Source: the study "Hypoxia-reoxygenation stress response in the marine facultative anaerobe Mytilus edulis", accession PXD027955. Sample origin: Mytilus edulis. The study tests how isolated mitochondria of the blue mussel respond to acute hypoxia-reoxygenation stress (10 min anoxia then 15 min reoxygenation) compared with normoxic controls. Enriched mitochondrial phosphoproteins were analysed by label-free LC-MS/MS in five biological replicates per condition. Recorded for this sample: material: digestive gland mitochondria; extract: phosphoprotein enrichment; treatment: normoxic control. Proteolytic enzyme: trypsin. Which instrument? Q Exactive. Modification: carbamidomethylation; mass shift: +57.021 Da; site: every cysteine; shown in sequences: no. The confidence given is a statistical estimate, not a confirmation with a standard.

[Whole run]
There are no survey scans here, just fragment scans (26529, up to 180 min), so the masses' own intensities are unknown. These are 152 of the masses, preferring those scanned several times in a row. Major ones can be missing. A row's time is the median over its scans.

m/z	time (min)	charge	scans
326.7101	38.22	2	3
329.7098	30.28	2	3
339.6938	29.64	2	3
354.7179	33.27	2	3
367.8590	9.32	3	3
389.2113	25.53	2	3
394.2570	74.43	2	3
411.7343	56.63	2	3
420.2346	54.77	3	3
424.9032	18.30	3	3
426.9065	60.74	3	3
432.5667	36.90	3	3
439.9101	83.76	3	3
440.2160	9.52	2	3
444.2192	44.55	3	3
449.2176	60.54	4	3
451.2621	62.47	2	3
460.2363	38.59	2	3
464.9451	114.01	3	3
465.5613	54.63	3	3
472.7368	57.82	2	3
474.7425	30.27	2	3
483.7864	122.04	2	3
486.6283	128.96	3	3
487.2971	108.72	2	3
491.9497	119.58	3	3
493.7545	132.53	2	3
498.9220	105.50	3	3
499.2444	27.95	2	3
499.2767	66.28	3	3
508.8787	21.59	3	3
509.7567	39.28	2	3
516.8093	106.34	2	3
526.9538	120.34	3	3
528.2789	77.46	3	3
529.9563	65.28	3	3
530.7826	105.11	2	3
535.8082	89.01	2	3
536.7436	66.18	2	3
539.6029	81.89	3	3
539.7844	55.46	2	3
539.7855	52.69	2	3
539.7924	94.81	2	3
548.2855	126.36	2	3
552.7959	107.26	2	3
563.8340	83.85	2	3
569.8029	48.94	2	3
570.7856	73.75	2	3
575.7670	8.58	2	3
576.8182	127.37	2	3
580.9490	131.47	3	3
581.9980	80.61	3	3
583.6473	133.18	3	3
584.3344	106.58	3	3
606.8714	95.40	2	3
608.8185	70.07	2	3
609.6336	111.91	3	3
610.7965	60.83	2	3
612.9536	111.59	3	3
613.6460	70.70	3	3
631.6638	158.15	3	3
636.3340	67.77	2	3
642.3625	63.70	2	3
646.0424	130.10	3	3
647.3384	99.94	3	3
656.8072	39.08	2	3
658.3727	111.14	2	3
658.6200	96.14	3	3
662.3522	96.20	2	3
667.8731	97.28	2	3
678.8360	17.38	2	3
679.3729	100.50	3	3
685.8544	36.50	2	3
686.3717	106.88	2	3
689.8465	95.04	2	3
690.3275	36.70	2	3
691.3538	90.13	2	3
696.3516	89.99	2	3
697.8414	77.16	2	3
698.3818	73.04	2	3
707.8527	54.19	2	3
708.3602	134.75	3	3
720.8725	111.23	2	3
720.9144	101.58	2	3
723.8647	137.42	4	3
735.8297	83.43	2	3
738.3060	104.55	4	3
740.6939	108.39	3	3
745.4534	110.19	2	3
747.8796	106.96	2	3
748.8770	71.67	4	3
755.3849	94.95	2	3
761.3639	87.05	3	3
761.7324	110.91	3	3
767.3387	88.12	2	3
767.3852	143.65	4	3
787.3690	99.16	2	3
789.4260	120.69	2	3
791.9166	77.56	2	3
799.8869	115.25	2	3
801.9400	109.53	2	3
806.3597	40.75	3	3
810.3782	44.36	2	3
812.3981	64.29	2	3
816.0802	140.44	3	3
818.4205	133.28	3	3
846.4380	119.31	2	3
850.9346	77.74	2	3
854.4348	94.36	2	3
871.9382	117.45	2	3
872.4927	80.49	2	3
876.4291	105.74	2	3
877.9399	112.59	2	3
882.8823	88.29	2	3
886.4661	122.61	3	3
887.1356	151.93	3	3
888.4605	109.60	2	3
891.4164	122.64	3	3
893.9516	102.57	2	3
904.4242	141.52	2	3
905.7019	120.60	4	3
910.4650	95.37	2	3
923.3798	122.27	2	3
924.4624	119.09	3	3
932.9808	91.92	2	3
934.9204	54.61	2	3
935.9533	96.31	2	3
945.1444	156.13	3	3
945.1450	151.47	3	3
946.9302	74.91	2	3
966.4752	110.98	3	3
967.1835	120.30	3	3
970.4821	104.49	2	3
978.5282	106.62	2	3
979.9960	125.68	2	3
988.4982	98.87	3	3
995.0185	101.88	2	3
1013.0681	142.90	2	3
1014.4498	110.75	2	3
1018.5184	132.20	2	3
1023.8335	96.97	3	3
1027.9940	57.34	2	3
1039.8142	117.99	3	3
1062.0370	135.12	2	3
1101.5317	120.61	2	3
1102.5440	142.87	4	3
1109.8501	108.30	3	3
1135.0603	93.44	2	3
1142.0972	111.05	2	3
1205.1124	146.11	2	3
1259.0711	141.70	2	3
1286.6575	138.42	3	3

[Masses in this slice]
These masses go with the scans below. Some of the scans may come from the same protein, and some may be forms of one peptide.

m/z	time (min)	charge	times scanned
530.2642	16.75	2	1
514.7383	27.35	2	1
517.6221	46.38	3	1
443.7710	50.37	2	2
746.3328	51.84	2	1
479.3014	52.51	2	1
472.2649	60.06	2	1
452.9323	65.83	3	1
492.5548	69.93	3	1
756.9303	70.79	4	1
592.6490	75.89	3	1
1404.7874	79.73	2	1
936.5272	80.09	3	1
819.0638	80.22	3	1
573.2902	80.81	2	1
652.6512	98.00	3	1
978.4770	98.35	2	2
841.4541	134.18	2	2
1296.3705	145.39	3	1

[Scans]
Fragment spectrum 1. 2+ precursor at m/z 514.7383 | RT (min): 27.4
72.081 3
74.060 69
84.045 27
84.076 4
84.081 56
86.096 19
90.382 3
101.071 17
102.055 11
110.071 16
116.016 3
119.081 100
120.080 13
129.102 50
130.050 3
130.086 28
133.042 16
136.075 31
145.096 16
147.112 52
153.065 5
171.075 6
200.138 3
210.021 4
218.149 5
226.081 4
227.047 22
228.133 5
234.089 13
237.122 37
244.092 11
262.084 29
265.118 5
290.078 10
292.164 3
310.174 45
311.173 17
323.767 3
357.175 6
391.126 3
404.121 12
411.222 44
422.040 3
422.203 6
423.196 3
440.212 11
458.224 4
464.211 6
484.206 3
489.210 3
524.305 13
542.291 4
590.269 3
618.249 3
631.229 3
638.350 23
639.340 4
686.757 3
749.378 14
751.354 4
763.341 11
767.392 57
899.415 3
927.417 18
Possible identities:
- TCENITYK	99%
Marked peaks: 74.060 a1, 84.045 E-H2O immonium, 84.081 K-NH3 immonium, 86.096 L/I immonium, 102.055 E immonium, 129.102 y1-H2O, 130.086 y1-NH3, 133.042 C(cam) immonium, 136.075 Y immonium, 147.112 y1, 200.138 NI-CO internal, 226.081 EN-H2O internal, 228.133 NI internal, 234.089 a2, 237.122 TY-CO internal, 244.092 EN internal, 262.084 b2, 265.118 TY internal, 290.078 CE internal, 292.164 y2-H2O, 310.174 y2, 357.175 ENI internal, 391.126 b3, 404.121 CEN internal, 411.222 y3, 458.224 ENIT internal, 464.211 y7++, 524.305 y4, 618.249 b5, 638.350 y5, 749.378 y6-H2O, 767.392 y6, 927.417 y7

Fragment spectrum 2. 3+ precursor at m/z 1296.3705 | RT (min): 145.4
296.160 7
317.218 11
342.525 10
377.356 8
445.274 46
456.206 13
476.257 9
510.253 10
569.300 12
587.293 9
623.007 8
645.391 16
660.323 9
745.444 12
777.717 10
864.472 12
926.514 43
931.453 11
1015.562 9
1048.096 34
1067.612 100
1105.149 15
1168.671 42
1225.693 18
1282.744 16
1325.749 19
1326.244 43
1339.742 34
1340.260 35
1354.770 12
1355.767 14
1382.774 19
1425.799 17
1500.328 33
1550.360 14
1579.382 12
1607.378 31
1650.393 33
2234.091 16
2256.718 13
Possible identities:
- LGTSDLSGGTFSLSNIGAIGGTYARPVILPPEVSIGALGK as its M+1 isotope	85%
- LGTSDLSGGTFSLSN[+0.9840]IGAIGGTYARPVILPPEVSIGALGK	5%
The 1 Da shift has two readings: isotope or deamidation.
Marked peaks, taking the likeliest candidate: 317.218 y3, 445.274 y5, 456.206 b5-H2O, 510.253 PPEVS internal, 569.300 b6-H2O, 587.293 b6, 645.391 y7, 745.444 y15++, 1048.096 y21++, 1067.612 y11, 1168.671 y24++, 1325.749 y27++, 1326.244 y27++ 13C, 1425.799 y29++, 1650.393 y34++

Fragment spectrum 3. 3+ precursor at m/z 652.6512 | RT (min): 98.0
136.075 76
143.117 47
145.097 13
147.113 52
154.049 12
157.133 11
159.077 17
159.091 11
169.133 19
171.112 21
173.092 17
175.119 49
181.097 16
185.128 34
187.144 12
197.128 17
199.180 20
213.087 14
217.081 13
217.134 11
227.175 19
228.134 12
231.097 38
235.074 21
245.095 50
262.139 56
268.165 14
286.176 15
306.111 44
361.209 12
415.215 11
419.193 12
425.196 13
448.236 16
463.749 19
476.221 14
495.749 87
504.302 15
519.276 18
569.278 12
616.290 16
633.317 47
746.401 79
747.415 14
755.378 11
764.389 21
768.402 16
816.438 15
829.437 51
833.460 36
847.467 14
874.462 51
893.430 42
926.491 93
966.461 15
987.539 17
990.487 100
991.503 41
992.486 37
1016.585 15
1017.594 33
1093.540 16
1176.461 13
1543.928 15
Possible identities:
- AVSM[+15.9949]ALTEFPM[+15.9949]LNASVDK	99%
Marked peaks: 143.117 a2, 147.113 y1, 171.112 b2, 262.139 y2, 268.165 ALT-H2O internal, 286.176 ALT internal, 306.111 SM[+15.9949]A internal, 361.209 y3, 415.215 ALTE internal, 419.193 SM[+15.9949]AL internal, 448.236 y4, 463.749 y9-CH4SO++, 476.221 b5, 495.749 y9++, 519.276 y5, 569.278 y10++, 616.290 y6-NH3, 633.317 y6, 746.401 y7, 829.437 y8-CH4SO, 893.430 y8, 926.491 y9-CH4SO, 966.461 b9, 990.487 y9

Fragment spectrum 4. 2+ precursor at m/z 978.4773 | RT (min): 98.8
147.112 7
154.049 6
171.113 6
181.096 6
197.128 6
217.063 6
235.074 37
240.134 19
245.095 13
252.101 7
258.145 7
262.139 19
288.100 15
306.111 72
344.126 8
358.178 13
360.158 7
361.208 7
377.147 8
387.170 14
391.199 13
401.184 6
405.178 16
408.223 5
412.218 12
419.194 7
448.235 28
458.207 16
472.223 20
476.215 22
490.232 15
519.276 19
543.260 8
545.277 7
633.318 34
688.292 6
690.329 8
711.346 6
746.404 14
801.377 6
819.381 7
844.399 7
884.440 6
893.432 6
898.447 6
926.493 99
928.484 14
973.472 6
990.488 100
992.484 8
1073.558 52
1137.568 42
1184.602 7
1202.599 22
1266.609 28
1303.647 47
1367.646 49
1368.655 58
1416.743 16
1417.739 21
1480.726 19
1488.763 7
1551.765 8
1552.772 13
Same neutral mass as scan 3, in a different charge state. Recurring here: that scan's y2, y3, y4, y5, y6, y7, y8 and y9.
Possible identities:
- AVSM[+15.9949]ALTEFPM[+15.9949]LNASVDK	99%
Marked peaks: 147.112 y1, 171.113 b2, 217.063 SM[+15.9949]-H2O internal, 235.074 SM[+15.9949] internal, 240.134 b3-H2O, 245.095 PM[+15.9949] internal, 258.145 b3, 262.139 y2, 288.100 SM[+15.9949]A-H2O internal, 306.111 SM[+15.9949]A internal, 358.178 PM[+15.9949]L internal, 361.208 y3, 387.170 b4-H2O, 405.178 b4, 412.218 b5-CH4SO, 419.194 SM[+15.9949]AL internal, 448.235 y4, 458.207 b5-H2O, 472.223 PM[+15.9949]LN internal, 476.215 b5, 519.276 y5, 543.260 PM[+15.9949]LNA internal, 633.318 y6, 746.404 y7, 801.377 b8-H2O, 819.381 b8, 893.432 y8, 926.493 y9-CH4SO, 973.472 y9-NH3, 990.488 y9, 1073.558 y10-CH4SO, 1137.568 y10, 1202.599 y11-CH4SO, 1266.609 y11, 1303.647 y12-CH4SO, 1367.646 y12, 1368.655 y12 13C, 1480.726 y13, 1551.765 y14, 1552.772 y14 13C

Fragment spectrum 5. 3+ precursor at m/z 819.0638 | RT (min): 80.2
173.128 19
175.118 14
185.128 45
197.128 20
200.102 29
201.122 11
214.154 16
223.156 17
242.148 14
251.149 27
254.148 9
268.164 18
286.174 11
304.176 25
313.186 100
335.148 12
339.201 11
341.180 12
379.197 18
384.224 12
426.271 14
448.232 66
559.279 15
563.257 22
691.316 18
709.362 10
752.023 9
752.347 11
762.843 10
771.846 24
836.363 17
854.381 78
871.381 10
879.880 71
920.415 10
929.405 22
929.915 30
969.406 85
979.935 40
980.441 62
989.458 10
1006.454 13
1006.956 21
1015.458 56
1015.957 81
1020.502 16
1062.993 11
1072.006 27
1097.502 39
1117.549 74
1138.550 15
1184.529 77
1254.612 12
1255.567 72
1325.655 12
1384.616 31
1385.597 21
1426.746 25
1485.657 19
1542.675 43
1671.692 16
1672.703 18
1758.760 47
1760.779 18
Possible identities:
- LAQLATVSEGTEASKDYQDLCR	99%
Marked peaks: 173.128 TV-CO internal, 175.118 y1, 185.128 b2, 200.102 AQ internal, 201.122 TV internal, 214.154 QL-CO internal, 242.148 QL internal, 268.164 LAT-H2O internal, 286.174 LAT internal, 313.186 b3, 335.148 y2, 384.224 AQLA internal, 426.271 b4, 448.232 y3, 563.257 y4, 691.316 y5, 762.843 y13-H2O++, 771.846 y13++, 836.363 y14++, 854.381 y6, 879.880 y15++, 920.415 y16-H2O++, 929.405 y16++, 929.915 y16++ 13C, 969.406 y7, 979.935 y17++, 980.441 y17++ 13C, 1006.454 y18-H2O++, 1006.956 y18-H2O++ 13C, 1015.458 y18++, 1015.957 y18++ 13C, 1062.993 y19-H2O++, 1072.006 y19++, 1097.502 y8, 1184.529 y9, 1254.612 b13-NH3, 1255.567 y10, 1384.616 y11, 1485.657 y12, 1542.675 y13, 1758.760 y15

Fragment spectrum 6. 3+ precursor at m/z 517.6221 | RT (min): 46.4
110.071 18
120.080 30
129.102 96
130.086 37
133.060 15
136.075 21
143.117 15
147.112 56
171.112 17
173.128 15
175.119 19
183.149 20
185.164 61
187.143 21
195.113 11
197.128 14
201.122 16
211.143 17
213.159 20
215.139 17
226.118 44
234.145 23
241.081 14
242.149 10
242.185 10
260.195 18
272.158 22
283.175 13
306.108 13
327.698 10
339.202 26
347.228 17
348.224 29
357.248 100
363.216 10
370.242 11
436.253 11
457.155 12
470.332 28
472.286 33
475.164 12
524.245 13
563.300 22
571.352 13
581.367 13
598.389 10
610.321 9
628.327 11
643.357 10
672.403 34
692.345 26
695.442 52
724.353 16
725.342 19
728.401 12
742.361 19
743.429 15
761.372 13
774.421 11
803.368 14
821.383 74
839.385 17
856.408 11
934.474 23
Possible identities:
- KLQEENNPQIPLK	99%
Marked peaks: 129.102 y1-H2O, 130.086 y1-NH3, 147.112 y1, 242.185 b2, 260.195 y2, 339.202 PQI internal, 348.224 y6++, 357.248 y3, 370.242 b3, 436.253 PQIP internal, 470.332 y4, 581.367 y5-NH3, 598.389 y5, 610.321 b5-H2O, 628.327 b5, 695.442 y6, 724.353 b6-H2O, 725.342 b6-NH3, 839.385 b7-NH3, 856.408 b7

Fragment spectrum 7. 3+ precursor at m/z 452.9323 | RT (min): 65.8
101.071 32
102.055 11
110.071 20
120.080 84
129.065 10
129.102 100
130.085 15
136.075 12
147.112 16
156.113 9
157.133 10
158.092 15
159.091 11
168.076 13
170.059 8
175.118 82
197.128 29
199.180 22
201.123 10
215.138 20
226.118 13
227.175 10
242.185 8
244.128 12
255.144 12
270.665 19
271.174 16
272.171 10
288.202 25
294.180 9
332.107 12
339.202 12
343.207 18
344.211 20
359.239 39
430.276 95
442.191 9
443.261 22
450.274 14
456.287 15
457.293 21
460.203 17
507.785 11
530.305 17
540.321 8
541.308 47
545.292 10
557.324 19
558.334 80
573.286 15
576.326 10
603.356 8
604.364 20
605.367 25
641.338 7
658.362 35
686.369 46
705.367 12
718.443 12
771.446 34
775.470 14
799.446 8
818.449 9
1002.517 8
Possible identities:
- LLKSDEIQAAIR	99%
Marked peaks: 101.071 Q immonium, 102.055 E immonium, 158.092 y1-NH3, 175.118 y1, 199.180 a2, 227.175 b2, 271.174 y2-NH3, 288.202 y2, 332.107 SDE internal, 359.239 y3, 430.276 y4, 460.203 KSDE internal, 541.308 y5-NH3, 557.324 b5, 558.334 y5, 686.369 b6, 799.446 b7, 1002.517 y9

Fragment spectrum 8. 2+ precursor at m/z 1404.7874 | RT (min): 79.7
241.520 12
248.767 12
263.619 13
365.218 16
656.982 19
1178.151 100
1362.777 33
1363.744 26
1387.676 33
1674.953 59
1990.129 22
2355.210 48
Possible identities:
- APLATPPAVSVEPSKPAPVVSTTPIQPR as its M+1 isotope	60%
Marked peaks: 365.218 PPAV internal, 1362.777 y13, 1674.953 y16, 1990.129 y19

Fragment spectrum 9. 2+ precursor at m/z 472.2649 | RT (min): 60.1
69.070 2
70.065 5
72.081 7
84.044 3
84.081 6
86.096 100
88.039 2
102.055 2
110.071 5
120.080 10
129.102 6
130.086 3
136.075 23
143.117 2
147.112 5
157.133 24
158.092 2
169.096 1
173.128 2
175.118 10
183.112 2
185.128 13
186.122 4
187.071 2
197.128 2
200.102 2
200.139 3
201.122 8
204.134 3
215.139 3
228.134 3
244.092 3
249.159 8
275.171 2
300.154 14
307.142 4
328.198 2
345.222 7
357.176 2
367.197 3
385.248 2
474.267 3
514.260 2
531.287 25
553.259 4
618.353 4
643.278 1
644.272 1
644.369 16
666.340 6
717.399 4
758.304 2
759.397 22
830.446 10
Possible identities:
- LADIGEGIR	99%
Marked peaks: 84.044 E-H2O immonium, 86.096 L/I immonium, 88.039 D immonium, 102.055 E immonium, 157.133 a2, 158.092 y1-NH3, 175.118 y1, 185.128 b2, 187.071 AD internal, 244.092 GEG internal, 300.154 b3, 328.198 y3-NH3, 345.222 y3, 357.176 ADIG internal, 474.267 y4, 514.260 y5-NH3, 531.287 y5, 644.369 y6, 759.397 y7

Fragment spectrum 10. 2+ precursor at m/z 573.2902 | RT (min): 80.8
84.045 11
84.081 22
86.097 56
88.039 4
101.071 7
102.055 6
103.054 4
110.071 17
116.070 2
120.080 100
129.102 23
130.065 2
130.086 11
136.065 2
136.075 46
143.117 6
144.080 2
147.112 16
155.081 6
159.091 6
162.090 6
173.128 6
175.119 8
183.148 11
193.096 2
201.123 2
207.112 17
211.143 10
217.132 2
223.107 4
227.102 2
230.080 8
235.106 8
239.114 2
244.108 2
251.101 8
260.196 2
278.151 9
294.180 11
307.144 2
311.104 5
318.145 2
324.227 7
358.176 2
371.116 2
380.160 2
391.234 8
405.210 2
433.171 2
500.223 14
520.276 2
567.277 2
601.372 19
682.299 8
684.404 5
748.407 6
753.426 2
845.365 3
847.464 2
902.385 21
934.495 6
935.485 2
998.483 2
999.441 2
Possible identities:
- FSYM[+15.9949]PIIMK	99%
Marked peaks: 84.081 K-NH3 immonium, 86.097 L/I immonium, 120.080 F immonium, 129.102 y1-H2O, 130.086 y1-NH3, 136.075 Y immonium, 147.112 y1, 183.148 PI-CO internal, 207.112 a2, 211.143 PI internal, 223.107 SY-CO internal, 235.106 b2, 251.101 SY internal, 278.151 y2, 311.104 YM[+15.9949] internal, 324.227 PII internal, 358.176 M[+15.9949]PI internal, 380.160 b3-H2O, 391.234 y3, 601.372 y5, 684.404 y6-CH4SO, 748.407 y6, 847.464 y7-CH4SO
Probable second peptide in the scan: FPGYDGSEFK [z=2] - 294.180 y2, 567.277 y5, 682.299 y6, 845.365 y7, 902.385 y8, 999.441 y9

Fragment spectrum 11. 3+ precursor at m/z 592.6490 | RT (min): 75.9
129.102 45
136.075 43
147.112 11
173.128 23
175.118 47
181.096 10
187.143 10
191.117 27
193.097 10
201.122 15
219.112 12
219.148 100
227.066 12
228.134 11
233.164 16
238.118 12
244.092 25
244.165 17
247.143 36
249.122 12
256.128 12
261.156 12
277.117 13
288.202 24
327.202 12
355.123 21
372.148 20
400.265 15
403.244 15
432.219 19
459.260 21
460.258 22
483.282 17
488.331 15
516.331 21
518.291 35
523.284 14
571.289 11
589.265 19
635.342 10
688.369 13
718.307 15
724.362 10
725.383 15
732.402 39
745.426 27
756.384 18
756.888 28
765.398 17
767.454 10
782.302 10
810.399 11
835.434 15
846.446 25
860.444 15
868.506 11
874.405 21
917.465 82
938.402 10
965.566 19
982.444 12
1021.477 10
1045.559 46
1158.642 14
Possible identities:
- FVQDQLKGDNITELR	99%
Marked peaks: 175.118 y1, 219.148 a2, 247.143 b2, 288.202 y2, 372.148 QDQ internal, 518.291 y4, 523.284 y9++, 635.342 y11-NH3++, 756.384 y13-H2O++, 756.888 y13-NH3++, 765.398 y13++, 860.444 y7, 917.465 y8, 1045.559 y9, 1158.642 y10

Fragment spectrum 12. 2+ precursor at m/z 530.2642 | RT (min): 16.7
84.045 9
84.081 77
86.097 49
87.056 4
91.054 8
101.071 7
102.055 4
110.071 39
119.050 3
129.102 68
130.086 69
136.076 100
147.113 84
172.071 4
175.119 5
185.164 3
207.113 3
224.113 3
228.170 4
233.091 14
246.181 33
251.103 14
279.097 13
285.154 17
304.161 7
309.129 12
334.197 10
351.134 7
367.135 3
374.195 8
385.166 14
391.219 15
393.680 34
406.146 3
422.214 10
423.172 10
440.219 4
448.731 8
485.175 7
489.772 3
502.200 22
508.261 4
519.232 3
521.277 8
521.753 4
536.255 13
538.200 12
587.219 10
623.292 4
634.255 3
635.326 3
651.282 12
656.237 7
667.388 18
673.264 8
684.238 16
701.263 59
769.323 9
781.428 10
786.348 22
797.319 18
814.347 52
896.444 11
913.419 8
Possible identities:
- YDNHGNIVK	99%
Marked peaks: 84.081 K-NH3 immonium, 86.097 L/I immonium, 87.056 N immonium, 110.071 H immonium, 129.102 y1-H2O, 130.086 y1-NH3, 136.076 Y immonium, 147.113 y1, 172.071 GN internal, 228.170 y2-H2O, 246.181 y2, 251.103 a2, 279.097 b2, 285.154 GNI internal, 309.129 NHG internal, 334.197 y6++, 351.134 b6++, 367.135 DNH internal, 391.219 y7++, 422.214 HGNI internal, 423.172 NHGN internal, 440.219 y8-NH3++, 448.731 y8++, 521.753 parent-NH3++, 587.219 b5, 667.388 y6, 673.264 a6, 684.238 b6-NH3, 701.263 b6, 781.428 y7, 786.348 a7, 797.319 b7-NH3, 814.347 b7, 913.419 b8

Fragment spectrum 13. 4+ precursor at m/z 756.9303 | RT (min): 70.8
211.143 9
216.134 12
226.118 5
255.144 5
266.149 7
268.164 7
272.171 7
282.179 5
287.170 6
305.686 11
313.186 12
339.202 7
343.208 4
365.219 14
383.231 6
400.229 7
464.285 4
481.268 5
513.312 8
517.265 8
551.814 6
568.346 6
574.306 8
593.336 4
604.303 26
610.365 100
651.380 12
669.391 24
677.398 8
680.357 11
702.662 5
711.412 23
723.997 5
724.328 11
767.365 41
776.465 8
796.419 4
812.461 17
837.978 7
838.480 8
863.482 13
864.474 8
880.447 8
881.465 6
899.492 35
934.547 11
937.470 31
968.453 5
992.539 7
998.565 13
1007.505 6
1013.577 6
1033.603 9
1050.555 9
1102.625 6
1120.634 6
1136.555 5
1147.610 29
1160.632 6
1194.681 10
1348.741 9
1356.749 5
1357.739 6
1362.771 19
Possible identities:
- SKAPLATPPAVSVEPSKPAPVVSTTPIQPR as its M+2 isotope	99%
Marked peaks: 211.143 PL internal, 216.134 b2, 226.118 QP internal, 255.144 y2-NH3, 266.149 PPA internal, 268.164 PAV internal, 272.171 y2, 282.179 APL internal, 287.170 b3, 305.686 y5++, 313.186 PSK internal, 339.202 PIQ internal, 365.219 PPAV internal, 383.231 PLAT internal, 400.229 y3, 464.285 PAPVV internal, 513.312 y4, 551.814 b12-H2O++, 568.346 b6, 593.336 y5-NH3, 610.365 y5, 651.380 b7-H2O, 669.391 b7, 711.412 y6, 812.461 y7, 837.978 y16++, 838.480 y16++ 13C, 899.492 y8, 998.565 y9, 1033.603 b11, 1102.625 b12-H2O, 1120.634 b12, 1194.681 y11, 1348.741 b14, 1362.771 y13

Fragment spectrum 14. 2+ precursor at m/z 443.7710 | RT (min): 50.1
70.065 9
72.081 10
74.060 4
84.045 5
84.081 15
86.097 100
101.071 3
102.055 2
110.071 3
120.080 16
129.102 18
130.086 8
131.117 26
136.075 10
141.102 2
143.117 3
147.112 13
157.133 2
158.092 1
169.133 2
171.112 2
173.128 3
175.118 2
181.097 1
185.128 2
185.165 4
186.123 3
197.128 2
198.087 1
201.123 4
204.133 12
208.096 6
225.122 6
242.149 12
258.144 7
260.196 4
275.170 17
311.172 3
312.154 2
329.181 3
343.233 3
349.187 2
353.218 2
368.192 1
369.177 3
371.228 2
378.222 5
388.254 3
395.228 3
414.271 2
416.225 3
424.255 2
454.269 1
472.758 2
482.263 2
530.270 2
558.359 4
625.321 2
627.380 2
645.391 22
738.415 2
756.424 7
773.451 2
Possible identities:
- LQSLGLAGK	99%
Marked peaks: 84.045 Q-NH3 immonium, 84.081 K-NH3 immonium, 86.097 L/I immonium, 101.071 Q immonium, 129.102 y1-H2O, 130.086 y1-NH3, 143.117 LG-CO internal, 147.112 y1, 157.133 LA-CO internal, 171.112 LG internal, 173.128 SL-CO internal, 185.128 LA internal, 186.123 y2-H2O, 201.123 SL internal, 204.133 y2, 225.122 b2-NH3, 242.149 b2, 258.144 y3-NH3, 275.170 y3, 311.172 b3-H2O, 312.154 b3-NH3, 329.181 b3, 371.228 y4-NH3, 378.222 y8-H2O++, 388.254 y4, 424.255 b4-H2O, 482.263 b5-NH3, 558.359 y6, 627.380 y7-H2O, 645.391 y7, 756.424 y8-NH3, 773.451 y8

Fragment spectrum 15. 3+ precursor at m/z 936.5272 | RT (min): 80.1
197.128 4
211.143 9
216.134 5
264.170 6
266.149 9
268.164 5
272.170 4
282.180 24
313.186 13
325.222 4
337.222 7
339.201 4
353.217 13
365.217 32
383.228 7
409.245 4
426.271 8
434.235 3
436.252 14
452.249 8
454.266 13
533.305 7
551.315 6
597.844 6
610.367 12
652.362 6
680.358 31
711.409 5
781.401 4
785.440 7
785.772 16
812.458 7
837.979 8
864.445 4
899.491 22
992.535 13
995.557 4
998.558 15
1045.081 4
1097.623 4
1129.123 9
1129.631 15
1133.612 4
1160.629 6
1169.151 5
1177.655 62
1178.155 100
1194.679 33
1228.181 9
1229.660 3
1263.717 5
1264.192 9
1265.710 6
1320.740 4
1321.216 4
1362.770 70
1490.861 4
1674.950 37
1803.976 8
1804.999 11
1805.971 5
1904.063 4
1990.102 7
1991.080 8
Possible identities:
- APLATPPAVSVEPSKPAPVVSTTPIQPR	99%
Marked peaks: 197.128 PV internal, 211.143 PL internal, 216.134 SK internal, 264.170 b3-H2O, 266.149 PPA internal, 268.164 PAV internal, 272.170 y2, 282.180 b3, 313.186 PSK internal, 325.222 a4, 339.201 PIQ internal, 353.217 b4, 365.217 PPAV internal, 383.228 PLAT internal, 426.271 a5, 436.252 b5-H2O, 452.249 PPAVS internal, 454.266 b5, 533.305 b6-H2O, 551.315 b6, 597.844 y11++, 610.367 y5, 711.409 y6, 812.458 y7, 837.979 y16++, 899.491 y8, 995.557 y19++, 998.558 y9, 1045.081 y20++, 1097.623 y10, 1129.123 y22++, 1129.631 y22++ 13C, 1133.612 b12, 1169.151 y23-NH3++, 1177.655 y23++, 1178.155 y23++ 13C, 1194.679 y11, 1228.181 y24++, 1265.710 y12, 1362.770 y13, 1490.861 y14, 1674.950 y16, 1803.976 y17, 1990.102 y19

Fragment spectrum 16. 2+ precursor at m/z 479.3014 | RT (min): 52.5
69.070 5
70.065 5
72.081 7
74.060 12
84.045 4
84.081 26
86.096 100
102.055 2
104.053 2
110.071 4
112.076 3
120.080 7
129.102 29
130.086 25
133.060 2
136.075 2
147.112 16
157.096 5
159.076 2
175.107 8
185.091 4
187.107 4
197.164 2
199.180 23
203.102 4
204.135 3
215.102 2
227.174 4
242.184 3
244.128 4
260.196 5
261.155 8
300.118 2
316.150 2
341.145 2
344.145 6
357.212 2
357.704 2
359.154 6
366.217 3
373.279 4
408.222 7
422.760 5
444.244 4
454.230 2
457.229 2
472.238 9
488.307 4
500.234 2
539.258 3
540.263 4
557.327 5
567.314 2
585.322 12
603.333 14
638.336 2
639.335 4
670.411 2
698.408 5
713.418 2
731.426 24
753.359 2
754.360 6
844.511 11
Possible identities:
- ILKDDILK	99%
Marked peaks: 84.081 K-NH3 immonium, 86.096 L/I immonium, 129.102 y1-H2O, 130.086 y1-NH3, 147.112 y1, 199.180 a2, 227.174 b2, 242.184 y2-H2O, 244.128 KD internal, 260.196 y2, 344.145 DDI internal, 357.212 y6-H2O++, 357.704 y6-NH3++, 359.154 KDD internal, 366.217 y6++, 373.279 y3, 422.760 y7++, 457.229 DDIL internal, 472.238 LKDD internal, 488.307 y4, 557.327 a5, 567.314 b5-H2O, 585.322 b5, 603.333 y5, 670.411 a6, 698.408 b6, 713.418 y6-H2O, 731.426 y6, 844.511 y7

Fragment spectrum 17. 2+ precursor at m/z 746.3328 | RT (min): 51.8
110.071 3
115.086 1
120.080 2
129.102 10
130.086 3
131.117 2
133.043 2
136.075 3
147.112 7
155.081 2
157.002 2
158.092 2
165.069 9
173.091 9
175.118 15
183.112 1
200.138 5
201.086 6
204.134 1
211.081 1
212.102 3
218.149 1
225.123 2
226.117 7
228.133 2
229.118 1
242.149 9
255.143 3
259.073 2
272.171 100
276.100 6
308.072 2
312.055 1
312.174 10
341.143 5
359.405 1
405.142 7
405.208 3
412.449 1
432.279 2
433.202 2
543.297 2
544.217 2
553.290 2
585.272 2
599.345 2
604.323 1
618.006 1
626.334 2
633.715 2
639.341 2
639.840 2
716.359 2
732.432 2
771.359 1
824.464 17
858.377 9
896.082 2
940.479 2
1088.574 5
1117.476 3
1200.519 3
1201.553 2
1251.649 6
Possible identities:
- NIM[+15.9949]CVSWSADHR	90%
Marked peaks: 110.071 H immonium, 133.043 C(cam) immonium, 158.092 y1-NH3, 175.118 y1, 200.138 a2, 228.133 b2, 312.174 y2, 585.272 y5, 771.359 y6, 858.377 y7, 1117.476 y9, 1200.519 y10-CH4SO

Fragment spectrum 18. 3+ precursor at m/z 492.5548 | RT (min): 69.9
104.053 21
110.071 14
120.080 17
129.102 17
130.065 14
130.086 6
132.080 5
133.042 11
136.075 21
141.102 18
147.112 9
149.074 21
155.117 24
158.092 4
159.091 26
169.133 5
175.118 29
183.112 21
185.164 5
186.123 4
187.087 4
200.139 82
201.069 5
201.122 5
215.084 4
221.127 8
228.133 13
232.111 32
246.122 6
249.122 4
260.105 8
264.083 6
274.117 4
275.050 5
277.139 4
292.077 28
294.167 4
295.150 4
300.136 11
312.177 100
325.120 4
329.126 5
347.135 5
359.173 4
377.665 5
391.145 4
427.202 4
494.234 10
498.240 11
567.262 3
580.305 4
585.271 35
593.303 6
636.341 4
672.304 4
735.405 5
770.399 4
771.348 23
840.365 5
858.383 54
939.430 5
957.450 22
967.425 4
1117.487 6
Relative to scan 17, this peptide measures about 16.01 Da lighter. The peaks in common include that scan's b2, y1, y2, y5, y6, y7 and y9.
Possible identities:
- NIMCVSWSADHR	99%
Marked peaks: 104.053 M immonium, 110.071 H immonium, 133.042 C(cam) immonium, 158.092 y1-NH3, 159.091 W immonium, 175.118 y1, 200.139 a2, 228.133 b2, 232.111 CV-CO internal, 246.122 SW-CO internal, 260.105 CV internal, 264.083 MC-CO internal, 274.117 SW internal, 292.077 MC internal, 294.167 y2-H2O, 295.150 y2-NH3, 312.177 y2, 329.126 CVS-H2O internal, 347.135 CVS internal, 359.173 b3, 377.665 y6-NH3++, 391.145 MCV internal, 427.202 y3, 498.240 y4, 567.262 y5-H2O, 585.271 y5, 672.304 y11-H2O++, 771.348 y6, 840.365 y7-H2O, 858.383 y7, 939.430 y8-H2O, 957.450 y8, 1117.487 y9

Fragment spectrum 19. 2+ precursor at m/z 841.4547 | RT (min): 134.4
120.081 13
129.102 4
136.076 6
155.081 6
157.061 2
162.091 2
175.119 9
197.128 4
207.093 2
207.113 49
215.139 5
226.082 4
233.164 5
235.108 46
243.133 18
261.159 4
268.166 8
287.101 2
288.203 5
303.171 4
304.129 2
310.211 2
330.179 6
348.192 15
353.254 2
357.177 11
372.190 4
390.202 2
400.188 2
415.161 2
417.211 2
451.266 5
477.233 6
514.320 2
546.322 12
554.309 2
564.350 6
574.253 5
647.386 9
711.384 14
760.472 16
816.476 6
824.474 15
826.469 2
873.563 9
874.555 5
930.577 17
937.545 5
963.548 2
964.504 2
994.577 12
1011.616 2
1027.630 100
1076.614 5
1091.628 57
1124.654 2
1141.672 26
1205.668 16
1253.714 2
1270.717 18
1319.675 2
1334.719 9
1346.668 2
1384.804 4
Possible identities:
- SFLENPGLIM[+15.9949]LYLR	99%
Marked peaks: 120.081 F immonium, 136.076 Y immonium, 155.081 PG internal, 175.119 y1, 207.113 a2, 215.139 LE-CO internal, 233.164 FL-CO internal, 235.108 b2, 243.133 LE internal, 261.159 FL internal, 268.166 PGL internal, 288.203 y2, 330.179 b3-H2O, 348.192 b3, 357.177 LEN internal, 372.190 FLE-H2O internal, 390.202 FLE internal, 451.266 y3, 477.233 b4, 514.320 y9-CH4SO++, 546.322 y9++, 564.350 y4, 574.253 b5-NH3, 647.386 y5-CH4SO, 711.384 y5, 760.472 y6-CH4SO, 824.474 y6, 930.577 y8-CH4SO, 937.545 y7, 994.577 y8, 1027.630 y9-CH4SO, 1091.628 y9, 1141.672 y10-CH4SO, 1205.668 y10, 1270.717 y11-CH4SO, 1334.719 y11

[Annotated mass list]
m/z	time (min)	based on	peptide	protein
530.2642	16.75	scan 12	YDNHGNIVK	Dihydrolipoamide acetyltransferase component of pyruvate dehydrogenase complex (A0A8S3TA35)
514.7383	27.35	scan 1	TCENITYK	Dihydrolipoamide acetyltransferase component of pyruvate dehydrogenase complex (A0A8S3TA35)
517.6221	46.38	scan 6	KLQEENNPQIPLK	Large ribosomal subunit protein bL28m (A0A8S3TXT4)
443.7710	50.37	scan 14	LQSLGLAGK	Dihydrolipoamide acetyltransferase component of pyruvate dehydrogenase complex (A0A8S3TA35)
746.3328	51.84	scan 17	NIM[+15.9949]CVSWSADHR	Dihydrolipoamide acetyltransferase component of pyruvate dehydrogenase complex (A0A8S3TA35)
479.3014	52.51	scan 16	ILKDDILK	Dihydrolipoamide acetyltransferase component of pyruvate dehydrogenase complex (A0A8S3TA35)
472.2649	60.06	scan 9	LADIGEGIR	Dihydrolipoamide acetyltransferase component of pyruvate dehydrogenase complex (A0A8S3TA35)
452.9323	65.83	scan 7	LLKSDEIQAAIR	RP-L4e (A0A8S3T394)
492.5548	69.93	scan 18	NIMCVSWSADHR	Dihydrolipoamide acetyltransferase component of pyruvate dehydrogenase complex (A0A8S3TA35)
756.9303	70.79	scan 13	SKAPLATPPAVSVEPSKPAPVVSTTPIQPR as its M+2 isotope	Dihydrolipoamide acetyltransferase component of pyruvate dehydrogenase complex (A0A8S3TA35)
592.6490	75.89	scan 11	FVQDQLKGDNITELR	Trafficking protein particle complex subunit (A0A8S3V102)
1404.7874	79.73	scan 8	APLATPPAVSVEPSKPAPVVSTTPIQPR as its M+1 isotope (uncertain)	Dihydrolipoamide acetyltransferase component of pyruvate dehydrogenase complex (A0A8S3TA35), if the peptide is right
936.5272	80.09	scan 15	APLATPPAVSVEPSKPAPVVSTTPIQPR	Dihydrolipoamide acetyltransferase component of pyruvate dehydrogenase complex (A0A8S3TA35)
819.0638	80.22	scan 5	LAQLATVSEGTEASKDYQDLCR	PTPRN (A0A8S3TLW6)
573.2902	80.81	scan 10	FSYM[+15.9949]PIIMK	Dihydrolipoamide acetyltransferase component of pyruvate dehydrogenase complex (A0A8S3TA35)
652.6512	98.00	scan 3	AVSM[+15.9949]ALTEFPM[+15.9949]LNASVDK	Dihydrolipoamide acetyltransferase component of pyruvate dehydrogenase complex (A0A8S3TA35)
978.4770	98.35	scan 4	AVSM[+15.9949]ALTEFPM[+15.9949]LNASVDK	Dihydrolipoamide acetyltransferase component of pyruvate dehydrogenase complex (A0A8S3TA35)
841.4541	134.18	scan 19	SFLENPGLIM[+15.9949]LYLR	Dihydrolipoamide acetyltransferase component of pyruvate dehydrogenase complex (A0A8S3TA35)
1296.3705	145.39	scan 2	LGTSDLSGGTFSLSNIGAIGGTYARPVILPPEVSIGALGK as its M+1 isotope	Dihydrolipoamide acetyltransferase component of pyruvate dehydrogenase complex (A0A8S3TA35)

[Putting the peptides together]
- Scans 1, 2, 3, 4, 9, 10, 12, 13, 14, 15, 16, 17, 18 and 19: 12 peptides of Dihydrolipoamide acetyltransferase component of pyruvate dehydrogenase complex (MEDL_43426, A0A8S3TA35). These scans cover residues 69-77, 205-212, 225-254, 316-350, 388-436, 443-451, 453-464 and 480-493 of its 493 residues. Scan 8 may belong here too.